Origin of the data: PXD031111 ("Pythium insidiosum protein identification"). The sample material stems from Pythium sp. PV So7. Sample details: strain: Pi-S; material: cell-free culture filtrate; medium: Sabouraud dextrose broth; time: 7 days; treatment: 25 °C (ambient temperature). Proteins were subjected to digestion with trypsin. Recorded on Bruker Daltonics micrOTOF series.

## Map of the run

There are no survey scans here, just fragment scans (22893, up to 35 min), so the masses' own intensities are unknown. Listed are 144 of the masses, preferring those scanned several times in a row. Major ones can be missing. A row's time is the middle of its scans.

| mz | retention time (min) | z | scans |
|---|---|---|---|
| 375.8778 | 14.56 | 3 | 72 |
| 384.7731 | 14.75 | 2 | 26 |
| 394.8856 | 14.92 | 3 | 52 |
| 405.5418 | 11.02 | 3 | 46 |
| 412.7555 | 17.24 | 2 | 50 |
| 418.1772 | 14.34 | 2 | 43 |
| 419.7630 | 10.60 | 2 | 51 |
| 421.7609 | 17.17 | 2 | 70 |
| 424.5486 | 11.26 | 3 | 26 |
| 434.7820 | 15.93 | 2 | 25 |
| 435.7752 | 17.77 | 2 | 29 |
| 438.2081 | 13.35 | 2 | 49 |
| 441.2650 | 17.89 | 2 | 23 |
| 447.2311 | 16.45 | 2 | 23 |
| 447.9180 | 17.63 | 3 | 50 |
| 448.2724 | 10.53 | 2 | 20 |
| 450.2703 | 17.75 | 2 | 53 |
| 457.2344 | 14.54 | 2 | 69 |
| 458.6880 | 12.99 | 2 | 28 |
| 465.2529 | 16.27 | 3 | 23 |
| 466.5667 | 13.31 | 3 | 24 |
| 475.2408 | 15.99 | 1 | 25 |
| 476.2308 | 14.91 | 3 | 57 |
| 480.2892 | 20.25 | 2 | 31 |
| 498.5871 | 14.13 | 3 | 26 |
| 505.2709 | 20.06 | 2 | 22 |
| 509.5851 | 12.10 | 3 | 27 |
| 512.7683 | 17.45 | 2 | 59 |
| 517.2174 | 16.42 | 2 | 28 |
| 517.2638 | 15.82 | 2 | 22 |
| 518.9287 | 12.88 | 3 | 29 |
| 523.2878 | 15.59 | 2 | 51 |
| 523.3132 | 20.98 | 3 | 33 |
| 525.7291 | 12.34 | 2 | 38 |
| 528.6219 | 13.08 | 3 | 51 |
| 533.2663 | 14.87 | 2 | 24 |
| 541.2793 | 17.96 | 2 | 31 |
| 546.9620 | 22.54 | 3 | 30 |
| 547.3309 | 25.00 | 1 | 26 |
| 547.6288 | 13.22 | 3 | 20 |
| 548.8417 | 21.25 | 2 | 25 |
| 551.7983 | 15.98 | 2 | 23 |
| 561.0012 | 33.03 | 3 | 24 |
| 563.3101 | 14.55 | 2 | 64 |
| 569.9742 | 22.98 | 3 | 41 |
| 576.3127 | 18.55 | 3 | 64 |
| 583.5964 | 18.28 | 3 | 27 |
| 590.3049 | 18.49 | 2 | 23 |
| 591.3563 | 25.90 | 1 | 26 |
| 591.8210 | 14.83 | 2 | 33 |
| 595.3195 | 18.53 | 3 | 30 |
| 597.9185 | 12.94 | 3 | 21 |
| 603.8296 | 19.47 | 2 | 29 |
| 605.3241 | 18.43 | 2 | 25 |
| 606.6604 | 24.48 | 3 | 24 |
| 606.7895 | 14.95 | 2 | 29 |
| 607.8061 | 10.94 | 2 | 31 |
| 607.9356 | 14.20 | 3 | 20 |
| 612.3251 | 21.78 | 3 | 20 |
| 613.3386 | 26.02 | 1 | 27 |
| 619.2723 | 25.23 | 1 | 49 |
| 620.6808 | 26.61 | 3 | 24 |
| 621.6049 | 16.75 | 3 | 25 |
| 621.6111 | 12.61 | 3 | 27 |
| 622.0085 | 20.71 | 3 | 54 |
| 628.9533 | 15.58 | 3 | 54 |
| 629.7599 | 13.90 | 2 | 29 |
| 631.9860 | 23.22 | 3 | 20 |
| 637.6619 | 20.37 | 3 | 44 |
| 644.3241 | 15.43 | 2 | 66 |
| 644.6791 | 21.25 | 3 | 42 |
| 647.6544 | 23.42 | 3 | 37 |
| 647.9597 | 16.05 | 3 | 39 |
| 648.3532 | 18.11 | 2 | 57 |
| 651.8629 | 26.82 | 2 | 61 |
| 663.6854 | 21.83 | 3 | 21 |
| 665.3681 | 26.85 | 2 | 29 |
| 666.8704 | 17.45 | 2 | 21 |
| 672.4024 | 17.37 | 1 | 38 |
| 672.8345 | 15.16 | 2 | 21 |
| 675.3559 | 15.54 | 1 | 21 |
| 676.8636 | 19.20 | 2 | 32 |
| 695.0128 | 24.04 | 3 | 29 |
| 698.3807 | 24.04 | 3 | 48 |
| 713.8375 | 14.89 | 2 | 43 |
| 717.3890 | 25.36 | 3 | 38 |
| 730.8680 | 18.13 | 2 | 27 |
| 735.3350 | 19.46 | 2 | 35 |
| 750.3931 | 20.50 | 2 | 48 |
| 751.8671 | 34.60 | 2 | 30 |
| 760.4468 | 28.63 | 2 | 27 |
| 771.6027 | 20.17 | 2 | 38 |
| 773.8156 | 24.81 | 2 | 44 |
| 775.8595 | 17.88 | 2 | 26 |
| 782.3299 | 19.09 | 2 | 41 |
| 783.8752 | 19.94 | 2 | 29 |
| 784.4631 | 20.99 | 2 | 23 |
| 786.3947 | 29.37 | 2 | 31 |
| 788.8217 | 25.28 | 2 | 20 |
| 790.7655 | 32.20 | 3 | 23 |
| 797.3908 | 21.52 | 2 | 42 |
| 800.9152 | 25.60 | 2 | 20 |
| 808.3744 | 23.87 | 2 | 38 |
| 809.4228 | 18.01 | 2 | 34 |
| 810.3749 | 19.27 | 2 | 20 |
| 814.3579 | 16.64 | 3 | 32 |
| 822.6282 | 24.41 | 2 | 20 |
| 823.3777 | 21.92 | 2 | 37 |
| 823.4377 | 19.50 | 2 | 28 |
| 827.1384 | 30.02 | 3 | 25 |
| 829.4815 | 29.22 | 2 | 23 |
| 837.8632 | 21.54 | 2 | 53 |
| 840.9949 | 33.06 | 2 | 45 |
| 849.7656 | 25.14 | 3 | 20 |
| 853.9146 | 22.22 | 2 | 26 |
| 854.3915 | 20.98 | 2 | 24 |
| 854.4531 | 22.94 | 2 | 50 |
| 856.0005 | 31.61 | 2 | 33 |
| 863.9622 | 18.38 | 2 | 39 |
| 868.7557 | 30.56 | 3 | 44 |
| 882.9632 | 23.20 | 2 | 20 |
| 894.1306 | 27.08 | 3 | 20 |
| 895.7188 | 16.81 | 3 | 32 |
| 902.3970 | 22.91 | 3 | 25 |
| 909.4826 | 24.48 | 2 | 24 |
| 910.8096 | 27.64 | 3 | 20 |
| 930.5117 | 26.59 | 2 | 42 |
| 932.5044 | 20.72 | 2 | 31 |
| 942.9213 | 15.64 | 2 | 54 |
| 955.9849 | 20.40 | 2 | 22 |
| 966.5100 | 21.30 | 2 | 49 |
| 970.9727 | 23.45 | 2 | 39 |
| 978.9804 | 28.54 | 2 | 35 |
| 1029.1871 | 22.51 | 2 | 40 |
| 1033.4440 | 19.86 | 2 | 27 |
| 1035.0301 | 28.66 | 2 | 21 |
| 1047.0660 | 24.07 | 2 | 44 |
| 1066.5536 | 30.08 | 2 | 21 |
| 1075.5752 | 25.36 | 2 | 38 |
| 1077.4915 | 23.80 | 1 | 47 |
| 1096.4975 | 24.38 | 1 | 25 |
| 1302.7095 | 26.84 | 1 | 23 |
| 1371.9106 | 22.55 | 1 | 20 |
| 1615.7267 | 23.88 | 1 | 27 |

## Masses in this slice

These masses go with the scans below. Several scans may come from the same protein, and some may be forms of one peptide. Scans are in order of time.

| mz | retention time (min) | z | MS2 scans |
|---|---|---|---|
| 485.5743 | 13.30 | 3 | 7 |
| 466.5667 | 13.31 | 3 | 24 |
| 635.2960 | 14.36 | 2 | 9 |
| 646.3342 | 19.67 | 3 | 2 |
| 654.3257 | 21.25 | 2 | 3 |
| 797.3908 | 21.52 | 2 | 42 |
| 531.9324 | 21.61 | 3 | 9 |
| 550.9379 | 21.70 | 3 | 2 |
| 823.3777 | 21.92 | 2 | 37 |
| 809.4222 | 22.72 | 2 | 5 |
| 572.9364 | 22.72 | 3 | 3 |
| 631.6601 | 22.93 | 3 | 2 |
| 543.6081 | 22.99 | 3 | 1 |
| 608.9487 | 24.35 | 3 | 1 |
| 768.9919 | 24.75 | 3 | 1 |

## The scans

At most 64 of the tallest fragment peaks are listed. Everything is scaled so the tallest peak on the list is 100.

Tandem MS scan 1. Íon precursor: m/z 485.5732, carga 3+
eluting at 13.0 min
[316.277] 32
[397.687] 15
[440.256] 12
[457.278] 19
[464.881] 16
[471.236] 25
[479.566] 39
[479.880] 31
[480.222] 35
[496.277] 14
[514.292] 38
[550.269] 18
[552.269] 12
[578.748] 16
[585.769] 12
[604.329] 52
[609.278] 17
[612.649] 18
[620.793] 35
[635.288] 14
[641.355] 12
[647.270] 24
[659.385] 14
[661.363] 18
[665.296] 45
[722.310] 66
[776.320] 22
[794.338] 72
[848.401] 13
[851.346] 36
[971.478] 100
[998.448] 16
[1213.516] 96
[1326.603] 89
Shortlist:
* [Carbamidomethyl]-KLGASFEDDC[Carbamidomethyl]KK (confidence 0.60)
* K[Carbamidomethyl]LGASFEDDC[Carbamidomethyl]KK (confidence 0.10)
The doubt is over which residue is modified.
Explained peaks for the leading candidate: {"y4": 550.27, "y5": 665.30, "y6": 794.34, "y10²⁺": 578.75, "y11²⁺": 635.29, "b5": 514.29, "b6": 661.36, "y5-H2O": 647.27, "y6-H2O": 776.32, "b5-H2O": 496.28, "prec-H2O³⁺": 479.57}

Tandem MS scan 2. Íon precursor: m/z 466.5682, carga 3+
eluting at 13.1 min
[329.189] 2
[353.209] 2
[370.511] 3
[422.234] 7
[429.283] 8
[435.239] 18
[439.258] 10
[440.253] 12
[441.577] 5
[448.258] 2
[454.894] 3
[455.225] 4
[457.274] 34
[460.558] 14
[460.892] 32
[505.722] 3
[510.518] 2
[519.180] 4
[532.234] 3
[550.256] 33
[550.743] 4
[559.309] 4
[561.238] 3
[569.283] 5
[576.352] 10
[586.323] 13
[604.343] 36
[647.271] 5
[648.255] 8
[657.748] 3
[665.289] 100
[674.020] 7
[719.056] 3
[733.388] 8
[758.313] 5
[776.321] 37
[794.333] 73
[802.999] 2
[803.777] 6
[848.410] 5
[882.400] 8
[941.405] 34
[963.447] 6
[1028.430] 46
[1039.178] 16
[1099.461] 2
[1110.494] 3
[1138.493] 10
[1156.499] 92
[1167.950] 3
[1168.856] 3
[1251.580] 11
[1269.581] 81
Shortlist:
* KLGASFEDDC[Carbamidomethyl]KK (confidence 0.99)
Explained peaks: {"y3": 435.24, "y4": 550.26, "y5": 665.29, "y6": 794.33, "y7": 941.41, "y8": 1028.43, "y9": 1099.46, "y10": 1156.50, "y11": 1269.58, "b5": 457.27, "b6": 604.34, "b7": 733.39, "b8": 848.41, "b9": 963.45, "b11": 1251.58, "y5-H2O": 647.27, "y5-NH3": 648.26, "y6-H2O": 776.32, "y8-H2O²⁺": 505.72, "y10-H2O": 1138.49, "b5-H2O": 439.26, "b5-NH3": 440.25, "b6-H2O": 586.32, "a5": 429.28, "a6": 576.35, "prec-H2O³⁺": 460.56, "prec-NH3³⁺": 460.89}

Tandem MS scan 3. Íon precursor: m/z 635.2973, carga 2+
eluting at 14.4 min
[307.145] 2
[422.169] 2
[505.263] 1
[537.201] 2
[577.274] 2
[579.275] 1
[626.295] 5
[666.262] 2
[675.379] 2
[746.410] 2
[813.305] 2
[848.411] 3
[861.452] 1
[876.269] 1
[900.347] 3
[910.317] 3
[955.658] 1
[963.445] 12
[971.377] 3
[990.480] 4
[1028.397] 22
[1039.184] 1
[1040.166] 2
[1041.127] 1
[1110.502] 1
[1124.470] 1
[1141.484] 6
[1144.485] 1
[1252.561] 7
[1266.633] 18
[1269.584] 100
Against scan 2, this peptide measures about 128.10 Da lighter. The peaks in common include that scan's b8 and b9. Moved by the same mass: scan 2's y3 to 307.15 (y2 here), y7 to 813.31 (y6 here), y8 to 900.35 (y7 here), y9 to 971.38 (y8 here), y10 to 1028.40 (y9 here).
Shortlist:
* KLGASFEDDC[Carbamidomethyl]K (confidence 0.99)
Explained peaks: {"y2": 307.15, "y3": 422.17, "y4": 537.20, "y6": 813.31, "y7": 900.35, "y8": 971.38, "y9": 1028.40, "y10": 1141.48, "b8": 848.41, "b9": 963.45, "y10-NH3": 1124.47, "prec-H2O²⁺": 626.30, "prec": 1269.58}

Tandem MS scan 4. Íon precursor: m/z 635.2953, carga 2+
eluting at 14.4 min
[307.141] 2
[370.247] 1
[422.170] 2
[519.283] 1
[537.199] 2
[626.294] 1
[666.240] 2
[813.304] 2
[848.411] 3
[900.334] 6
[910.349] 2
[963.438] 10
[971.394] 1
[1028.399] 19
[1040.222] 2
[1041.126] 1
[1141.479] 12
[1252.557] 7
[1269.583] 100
Same precursor as scan 3 and at about the same time. Shared peaks include that scan's b9, y2, y3, y4, y6, y7, y9 and y10.
Shortlist:
* KLGASFEDDC[Carbamidomethyl]K (confidence 0.99)
Explained peaks: {"y2": 307.14, "y3": 422.17, "y4": 537.20, "y5": 666.24, "y6": 813.30, "y7": 900.33, "y9": 1028.40, "y10": 1141.48, "b4": 370.25, "b8": 848.41, "b9": 963.44, "prec-H2O²⁺": 626.29, "prec": 1269.58}

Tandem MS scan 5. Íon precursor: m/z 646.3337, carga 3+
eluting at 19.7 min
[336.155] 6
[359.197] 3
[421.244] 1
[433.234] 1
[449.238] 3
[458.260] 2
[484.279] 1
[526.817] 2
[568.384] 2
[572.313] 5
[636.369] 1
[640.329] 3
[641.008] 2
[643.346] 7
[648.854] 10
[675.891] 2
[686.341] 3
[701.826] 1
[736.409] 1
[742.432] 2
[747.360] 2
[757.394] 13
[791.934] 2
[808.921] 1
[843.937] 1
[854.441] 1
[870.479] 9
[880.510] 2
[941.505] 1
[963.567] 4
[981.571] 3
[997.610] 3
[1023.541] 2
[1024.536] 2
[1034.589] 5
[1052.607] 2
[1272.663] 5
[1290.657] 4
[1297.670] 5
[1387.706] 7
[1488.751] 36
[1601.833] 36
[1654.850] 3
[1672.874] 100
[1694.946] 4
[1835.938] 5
Shortlist:
* TYALTDC[Carbamidomethyl]DVRPVITNAK (confidence 0.99)
Explained peaks: {"y4": 433.23, "y7": 742.43, "y9": 997.61, "y11": 1272.66, "y12": 1387.71, "y13": 1488.75, "y14": 1601.83, "y15": 1672.87, "y16": 1835.94, "b3": 336.16, "b4": 449.24, "y15-H2O": 1654.85, "a4": 421.24, "prec-H2O³⁺": 640.33}

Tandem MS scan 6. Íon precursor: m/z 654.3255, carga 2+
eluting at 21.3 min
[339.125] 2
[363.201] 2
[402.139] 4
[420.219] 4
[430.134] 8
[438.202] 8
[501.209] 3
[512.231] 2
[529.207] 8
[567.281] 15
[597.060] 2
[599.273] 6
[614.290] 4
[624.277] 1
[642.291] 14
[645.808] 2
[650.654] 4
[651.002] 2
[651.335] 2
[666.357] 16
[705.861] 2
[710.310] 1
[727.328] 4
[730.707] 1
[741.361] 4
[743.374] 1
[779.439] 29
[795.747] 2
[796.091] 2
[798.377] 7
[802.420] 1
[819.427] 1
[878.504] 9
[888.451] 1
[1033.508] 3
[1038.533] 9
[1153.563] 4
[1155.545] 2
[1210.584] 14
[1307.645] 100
Shortlist:
* PGDC[Carbamidomethyl]VLVFGSTR (confidence 0.99)
Explained peaks: {"y3": 363.20, "y4": 420.22, "y5": 567.28, "y6": 666.36, "y7": 779.44, "y8": 878.50, "y9": 1038.53, "y10": 1153.56, "y11": 1210.58, "b4": 430.13, "b5": 529.21, "b6": 642.29, "b7": 741.36, "b6-H2O": 624.28, "a5": 501.21, "a6": 614.29, "prec-NH3²⁺": 645.81, "prec": 1307.65}

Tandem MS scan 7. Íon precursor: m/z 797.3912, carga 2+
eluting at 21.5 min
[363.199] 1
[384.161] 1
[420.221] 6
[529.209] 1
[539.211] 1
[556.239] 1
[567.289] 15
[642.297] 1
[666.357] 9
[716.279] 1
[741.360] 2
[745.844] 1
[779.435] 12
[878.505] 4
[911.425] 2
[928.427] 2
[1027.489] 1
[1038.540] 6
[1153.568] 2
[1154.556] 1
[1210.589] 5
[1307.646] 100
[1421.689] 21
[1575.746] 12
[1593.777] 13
Compared with scan 6, the neutral mass is about 286.13 Da heavier. The peaks in common include scan 6's y4, y5, y6, y7, y8, y9, y10 and y11. Shifted by that mass: that scan's b6 to 928.43 (b9 here), b7 to 1027.49 (b10 here).
Shortlist:
* ATNPGDC[Carbamidomethyl]VLVFGSTR (confidence 0.99)
Explained peaks: {"y3": 363.20, "y4": 420.22, "y5": 567.29, "y6": 666.36, "y7": 779.44, "y8": 878.51, "y9": 1038.54, "y10": 1153.57, "y11": 1210.59, "y12": 1307.65, "y13": 1421.69, "b6": 556.24, "b9": 928.43, "b10": 1027.49, "b6-NH3": 539.21, "prec": 1593.78, "int. PGDC[Carbamidomethyl]V": 529.21, "int. PGDC[Carbamidomethyl]VL": 642.30}

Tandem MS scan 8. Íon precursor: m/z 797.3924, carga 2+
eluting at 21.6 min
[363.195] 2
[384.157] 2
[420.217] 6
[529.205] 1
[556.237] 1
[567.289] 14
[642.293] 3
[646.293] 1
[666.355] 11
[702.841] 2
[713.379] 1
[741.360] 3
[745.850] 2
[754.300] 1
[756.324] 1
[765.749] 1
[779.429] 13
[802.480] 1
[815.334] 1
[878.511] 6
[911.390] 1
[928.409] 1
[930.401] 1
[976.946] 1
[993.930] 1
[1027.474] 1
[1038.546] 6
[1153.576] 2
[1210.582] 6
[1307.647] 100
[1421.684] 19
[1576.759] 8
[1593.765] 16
The same precursor as scan 7 and at about the same time. The peaks in common include scan 7's y6, y7, y8, y9, y10, y11, y12 and y13.
Shortlist:
* ATNPGDC[Carbamidomethyl]VLVFGSTR (confidence 0.99)
Explained peaks: {"y3": 363.20, "y4": 420.22, "y5": 567.29, "y6": 666.36, "y7": 779.43, "y8": 878.51, "y9": 1038.55, "y10": 1153.58, "y11": 1210.58, "y12": 1307.65, "y13": 1421.68, "b6": 556.24, "b8": 815.33, "b9": 928.41, "b10": 1027.47, "y13-NH3²⁺": 702.84, "b9-NH3": 911.39, "prec": 1593.77, "int. PGDC[Carbamidomethyl]V": 529.21, "int. PGDC[Carbamidomethyl]VL": 642.29}

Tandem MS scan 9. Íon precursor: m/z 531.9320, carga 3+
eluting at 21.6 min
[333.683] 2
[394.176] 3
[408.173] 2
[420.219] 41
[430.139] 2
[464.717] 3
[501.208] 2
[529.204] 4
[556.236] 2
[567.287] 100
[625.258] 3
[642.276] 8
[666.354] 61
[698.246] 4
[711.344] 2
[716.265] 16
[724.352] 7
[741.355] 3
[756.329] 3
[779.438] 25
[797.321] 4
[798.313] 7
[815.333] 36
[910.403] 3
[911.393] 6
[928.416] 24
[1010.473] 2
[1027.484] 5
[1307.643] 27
Same neutral mass as scan 8, at another charge and at about the same time. The peaks in common include scan 8's b8, b9, b10, y4, y5, y6, y7 and y12.
Shortlist:
* ATNPGDC[Carbamidomethyl]VLVFGSTR (confidence 0.99)
Explained peaks: {"y4": 420.22, "y5": 567.29, "y6": 666.35, "y6²⁺": 333.68, "y7": 779.44, "y12": 1307.64, "y13²⁺": 711.34, "b6": 556.24, "b7": 716.27, "b8": 815.33, "b9": 928.42, "b10": 1027.48, "b8-H2O": 797.32, "b8-NH3": 798.31, "b9-H2O": 910.40, "b9-NH3": 911.39, "int. PGDC[Carbamidomethyl]": 430.14, "int. PGDC[Carbamidomethyl]V": 529.20}

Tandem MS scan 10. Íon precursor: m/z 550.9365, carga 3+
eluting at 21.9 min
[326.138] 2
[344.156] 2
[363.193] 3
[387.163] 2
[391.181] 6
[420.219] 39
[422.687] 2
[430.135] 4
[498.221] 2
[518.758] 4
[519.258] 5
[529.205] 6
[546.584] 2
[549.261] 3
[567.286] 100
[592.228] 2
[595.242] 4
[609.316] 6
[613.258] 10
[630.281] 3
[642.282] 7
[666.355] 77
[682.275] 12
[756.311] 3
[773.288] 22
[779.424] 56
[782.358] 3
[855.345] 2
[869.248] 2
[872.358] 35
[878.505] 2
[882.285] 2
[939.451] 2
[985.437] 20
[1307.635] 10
Shortlist:
* [Carbamidomethyl]-ATNPGDC[Carbamidomethyl]VLVFGDTK (confidence 0.75)
Explained peaks: {"y3": 363.19, "y5": 567.29, "y6": 666.36, "y7": 779.42, "y8": 878.51, "y12": 1307.64, "b3": 344.16, "b5": 498.22, "b6": 613.26, "b7": 773.29, "b8": 872.36, "b9": 985.44, "y5-H2O": 549.26, "b6-H2O": 595.24, "b8-NH3": 855.35, "int. PGDC[Carbamidomethyl]V": 529.21}

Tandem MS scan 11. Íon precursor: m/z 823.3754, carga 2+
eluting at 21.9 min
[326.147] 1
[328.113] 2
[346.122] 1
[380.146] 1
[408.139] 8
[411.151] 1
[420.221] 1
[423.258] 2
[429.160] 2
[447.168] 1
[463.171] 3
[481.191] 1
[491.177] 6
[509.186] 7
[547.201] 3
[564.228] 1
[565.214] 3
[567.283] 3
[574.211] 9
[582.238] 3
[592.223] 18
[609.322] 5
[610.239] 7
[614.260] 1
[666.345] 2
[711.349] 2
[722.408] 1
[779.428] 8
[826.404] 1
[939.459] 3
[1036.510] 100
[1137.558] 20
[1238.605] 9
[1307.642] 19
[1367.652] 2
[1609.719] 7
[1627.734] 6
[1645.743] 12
Shortlist:
* YDETTPC[Carbamidomethyl]GLGEYLK (confidence 0.99)
Explained peaks: {"y3": 423.26, "y5": 609.32, "y6": 722.41, "y7": 779.43, "y8": 939.46, "y9": 1036.51, "y10": 1137.56, "y11": 1238.61, "y12": 1367.65, "b3": 408.14, "b4": 509.19, "b5": 610.24, "b4-H2O": 491.18, "b5-H2O": 592.22, "a3": 380.15, "a4": 481.19, "a5": 582.24, "prec": 1645.74, "int. DET-H2O": 328.11, "int. DET": 346.12, "int. DETT": 447.17, "int. PC[Carbamidomethyl]GLGE": 614.26}

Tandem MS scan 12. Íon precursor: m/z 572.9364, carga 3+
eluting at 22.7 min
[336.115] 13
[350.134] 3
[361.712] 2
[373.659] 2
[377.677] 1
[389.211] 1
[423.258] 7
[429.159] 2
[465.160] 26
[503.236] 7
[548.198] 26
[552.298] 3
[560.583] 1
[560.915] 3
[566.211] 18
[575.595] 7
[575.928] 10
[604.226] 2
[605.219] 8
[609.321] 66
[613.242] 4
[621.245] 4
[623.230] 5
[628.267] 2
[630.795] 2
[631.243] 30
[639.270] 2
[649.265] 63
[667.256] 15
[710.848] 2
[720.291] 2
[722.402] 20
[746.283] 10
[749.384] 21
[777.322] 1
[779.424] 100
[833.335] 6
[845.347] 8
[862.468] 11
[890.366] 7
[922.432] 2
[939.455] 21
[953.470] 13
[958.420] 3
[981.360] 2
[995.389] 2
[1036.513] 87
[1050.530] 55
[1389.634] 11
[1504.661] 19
Against scan 11, this peptide measures about 71.05 Da heavier. The peaks in common include that scan's y3, y5, y6, y7, y8 and y9.
Shortlist:
* AYDETTPC[Carbamidomethyl]GLGEYLK (confidence 0.99)
Explained peaks: {"y3": 423.26, "y4": 552.30, "y5": 609.32, "y6": 722.40, "y6²⁺": 361.71, "y7": 779.42, "y8": 939.46, "y9": 1036.51, "b3": 350.13, "b9": 995.39, "y8-NH3": 922.43}

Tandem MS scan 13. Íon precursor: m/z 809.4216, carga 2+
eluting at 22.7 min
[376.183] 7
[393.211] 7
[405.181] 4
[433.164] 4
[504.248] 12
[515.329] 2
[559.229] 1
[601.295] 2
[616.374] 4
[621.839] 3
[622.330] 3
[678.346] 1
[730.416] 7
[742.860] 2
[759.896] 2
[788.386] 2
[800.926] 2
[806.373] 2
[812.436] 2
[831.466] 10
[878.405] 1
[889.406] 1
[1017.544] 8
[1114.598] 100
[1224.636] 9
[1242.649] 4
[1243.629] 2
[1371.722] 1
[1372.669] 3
Shortlist: no reliable match

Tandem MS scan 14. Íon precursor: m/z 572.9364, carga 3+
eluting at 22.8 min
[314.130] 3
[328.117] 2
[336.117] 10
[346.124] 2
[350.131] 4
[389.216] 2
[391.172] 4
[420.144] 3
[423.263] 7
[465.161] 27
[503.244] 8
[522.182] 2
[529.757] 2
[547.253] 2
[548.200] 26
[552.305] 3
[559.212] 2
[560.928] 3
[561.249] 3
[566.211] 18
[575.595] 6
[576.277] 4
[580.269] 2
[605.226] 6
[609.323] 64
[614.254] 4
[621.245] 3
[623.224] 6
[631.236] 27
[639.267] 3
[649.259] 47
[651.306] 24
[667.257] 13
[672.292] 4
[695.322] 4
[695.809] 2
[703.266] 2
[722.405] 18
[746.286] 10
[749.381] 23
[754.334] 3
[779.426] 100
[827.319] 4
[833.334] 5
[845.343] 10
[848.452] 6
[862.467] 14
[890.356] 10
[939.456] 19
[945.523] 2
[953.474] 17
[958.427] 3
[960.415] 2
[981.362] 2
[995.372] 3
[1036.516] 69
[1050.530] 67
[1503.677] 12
Same precursor as scan 12 and at about the same time. Shared peaks include that scan's b9, y3, y4, y5, y6, y7, y8 and y9.
Shortlist:
* AYDETTPC[Carbamidomethyl]GLGEYLK (confidence 0.99)
Explained peaks: {"y3": 423.26, "y4": 552.31, "y5": 609.32, "y6": 722.41, "y7": 779.43, "y8": 939.46, "y9": 1036.52, "b3": 350.13, "b9": 995.37, "int. DET": 346.12, "int. PC[Carbamidomethyl]GLGE": 614.25}

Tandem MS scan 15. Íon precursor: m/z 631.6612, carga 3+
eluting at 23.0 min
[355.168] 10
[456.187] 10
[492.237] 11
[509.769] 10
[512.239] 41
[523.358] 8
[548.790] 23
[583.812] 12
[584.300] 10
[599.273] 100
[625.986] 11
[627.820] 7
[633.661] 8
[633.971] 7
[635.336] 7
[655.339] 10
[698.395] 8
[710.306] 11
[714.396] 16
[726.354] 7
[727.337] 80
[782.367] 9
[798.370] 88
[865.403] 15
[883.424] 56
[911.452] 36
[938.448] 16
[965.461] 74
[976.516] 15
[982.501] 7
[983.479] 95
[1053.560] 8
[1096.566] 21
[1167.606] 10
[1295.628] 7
Shortlist:
* GNKFFDSVTGLEFRM[Oxidation]K with an M+1 precursor (confidence 0.25)
* RASMAHVGQAPGSPSRQR (confidence 0.10)
* GN[Deamidated]KFFDSVTGLEFRM[Oxidation]K (confidence 0.05)
Explained peaks for the leading candidate: {"y5": 726.35, "y9": 1096.57, "y9²⁺": 548.79, "b6²⁺": 355.17, "b12": 1295.63}

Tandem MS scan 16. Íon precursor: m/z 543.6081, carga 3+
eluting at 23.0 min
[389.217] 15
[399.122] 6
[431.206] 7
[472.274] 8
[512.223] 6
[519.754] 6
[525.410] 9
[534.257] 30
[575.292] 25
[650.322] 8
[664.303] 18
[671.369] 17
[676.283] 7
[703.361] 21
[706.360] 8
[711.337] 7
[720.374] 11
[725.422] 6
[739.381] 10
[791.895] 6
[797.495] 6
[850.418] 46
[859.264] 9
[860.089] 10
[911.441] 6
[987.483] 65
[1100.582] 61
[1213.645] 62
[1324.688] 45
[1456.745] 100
Shortlist:
* GDDQLLHFQWVDR (confidence 0.90)
Explained peaks: {"y3": 389.22, "y4": 575.29, "y5": 703.36, "y6": 850.42, "y7": 987.48, "y8": 1100.58, "y9": 1213.65, "y10²⁺": 671.37, "y11": 1456.75, "y10-NH3": 1324.69, "y11-NH3²⁺": 720.37, "b4-NH3": 399.12}

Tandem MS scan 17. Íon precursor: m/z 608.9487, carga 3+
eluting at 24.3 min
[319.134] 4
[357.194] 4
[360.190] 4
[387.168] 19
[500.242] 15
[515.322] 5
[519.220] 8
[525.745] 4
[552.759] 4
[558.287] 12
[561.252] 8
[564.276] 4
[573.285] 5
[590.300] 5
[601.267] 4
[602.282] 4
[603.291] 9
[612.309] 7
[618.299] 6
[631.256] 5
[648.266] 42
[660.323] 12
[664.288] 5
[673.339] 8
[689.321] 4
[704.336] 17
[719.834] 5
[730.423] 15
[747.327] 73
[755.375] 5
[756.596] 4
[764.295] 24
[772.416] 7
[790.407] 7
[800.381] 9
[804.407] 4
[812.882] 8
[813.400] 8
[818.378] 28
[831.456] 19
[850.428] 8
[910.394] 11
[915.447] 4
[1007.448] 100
Shortlist:
* AEWLGFNPYVEC[Carbamidomethyl]DPK (confidence 0.99)
Explained peaks: {"y4": 519.22, "y5": 648.27, "y6": 747.33, "y7": 910.39, "y8": 1007.45, "y9²⁺": 561.25, "y12²⁺": 719.83, "y13²⁺": 812.88, "b3": 387.17, "b4": 500.24, "b6": 704.34, "b7": 818.38, "b8": 915.45, "b7-H2O": 800.38, "int. WLG": 357.19, "int. PYV": 360.19}

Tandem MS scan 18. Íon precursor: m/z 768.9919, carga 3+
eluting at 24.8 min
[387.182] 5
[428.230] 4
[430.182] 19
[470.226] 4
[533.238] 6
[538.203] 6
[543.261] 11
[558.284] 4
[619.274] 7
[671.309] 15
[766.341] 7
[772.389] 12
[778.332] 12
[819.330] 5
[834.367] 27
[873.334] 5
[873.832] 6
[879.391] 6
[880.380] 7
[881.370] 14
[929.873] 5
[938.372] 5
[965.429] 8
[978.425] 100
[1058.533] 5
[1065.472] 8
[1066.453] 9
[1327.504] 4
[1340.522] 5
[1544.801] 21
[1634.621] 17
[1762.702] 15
Shortlist:
* DQWLQYMDC[Carbamidomethyl]SPDNNEFSR (confidence 0.90)
Explained peaks: {"y6": 766.34, "y7": 881.37, "y8": 978.43, "y9": 1065.47, "y9²⁺": 533.24, "y11": 1340.52, "y13": 1634.62, "y14": 1762.70, "y15²⁺": 938.37, "b4": 543.26, "b5": 671.31, "b6": 834.37, "b7": 965.43, "b10": 1327.50, "y14-NH3²⁺": 873.33, "y15-NH3²⁺": 929.87, "int. QWL": 428.23, "y14-NH3²⁺ 13C": 873.83}

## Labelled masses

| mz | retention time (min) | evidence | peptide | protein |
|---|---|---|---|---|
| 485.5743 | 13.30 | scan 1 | [Carbamidomethyl]-KLGASFEDDC[Carbamidomethyl]KK (uncertain) | Elicitin (A0AAD5LSZ2), if the peptide is right |
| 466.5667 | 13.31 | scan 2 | KLGASFEDDC[Carbamidomethyl]KK | Elicitin (A0AAD5LSZ2) |
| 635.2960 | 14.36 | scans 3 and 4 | KLGASFEDDC[Carbamidomethyl]K | Elicitin (A0AAD5LSZ2) |
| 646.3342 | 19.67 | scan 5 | TYALTDC[Carbamidomethyl]DVRPVITNAK | glucan endo-1,3-beta-D-glucosidase (A0AAD5LQH1) |
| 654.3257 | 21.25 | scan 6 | PGDC[Carbamidomethyl]VLVFGSTR | a variant or close relative of Elicitin (A0AAD5LRH5) |
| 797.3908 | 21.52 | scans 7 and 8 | ATNPGDC[Carbamidomethyl]VLVFGSTR | a variant or close relative of Elicitin (A0AAD5LRH5) |
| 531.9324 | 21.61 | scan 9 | ATNPGDC[Carbamidomethyl]VLVFGSTR | a variant or close relative of Elicitin (A0AAD5LRH5) |
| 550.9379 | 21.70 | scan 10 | [Carbamidomethyl]-ATNPGDC[Carbamidomethyl]VLVFGDTK (uncertain) | Elicitin (A0AAD5LRH5), if the peptide is right |
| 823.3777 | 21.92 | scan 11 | YDETTPC[Carbamidomethyl]GLGEYLK | Elicitin (A0AAD5LRH5) |
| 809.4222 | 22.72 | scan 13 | unassigned | - |
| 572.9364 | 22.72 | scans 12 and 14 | AYDETTPC[Carbamidomethyl]GLGEYLK | Elicitin (A0AAD5LRH5) |
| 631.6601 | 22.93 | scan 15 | GNKFFDSVTGLEFRM[Oxidation]K with an M+1 precursor (only a guess) | a variant or close relative of 1,3-beta-glucanosyltransferase (A0AAD5M1V6), if the peptide is right |
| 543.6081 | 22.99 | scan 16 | GDDQLLHFQWVDR | Proteasomal ubiquitin receptor ADRM1 (A0A8K1CQ05) |
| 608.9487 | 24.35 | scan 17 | AEWLGFNPYVEC[Carbamidomethyl]DPK | 1,3-beta-glucanosyltransferase (A0AAD5M1V6) |
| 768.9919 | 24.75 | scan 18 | DQWLQYMDC[Carbamidomethyl]SPDNNEFSR | 1,3-beta-glucanosyltransferase (A0AAD5M1V6) |

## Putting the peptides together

- Scans 2, 3 and 4: 2 peptides of Elicitin (P43SY_003511, A0AAD5LSZ2, Pythium insidiosum). These scans cover residues 97-108 of its 162 residues. Scan 1 may belong here too.
- Scans 6, 7, 8, 9, 11, 12 and 14: 4 peptides of Elicitin (P43SY_010667, A0AAD5LRH5, Pythium insidiosum) or of its close relatives. Scan 10 may belong here too.
- Scans 17 and 18: 2 peptides of 1,3-beta-glucanosyltransferase (P43SY_004664, A0AAD5M1V6, Pythium insidiosum). These scans cover residues 258-290 of its 529 residues. Scan 15 may belong here too.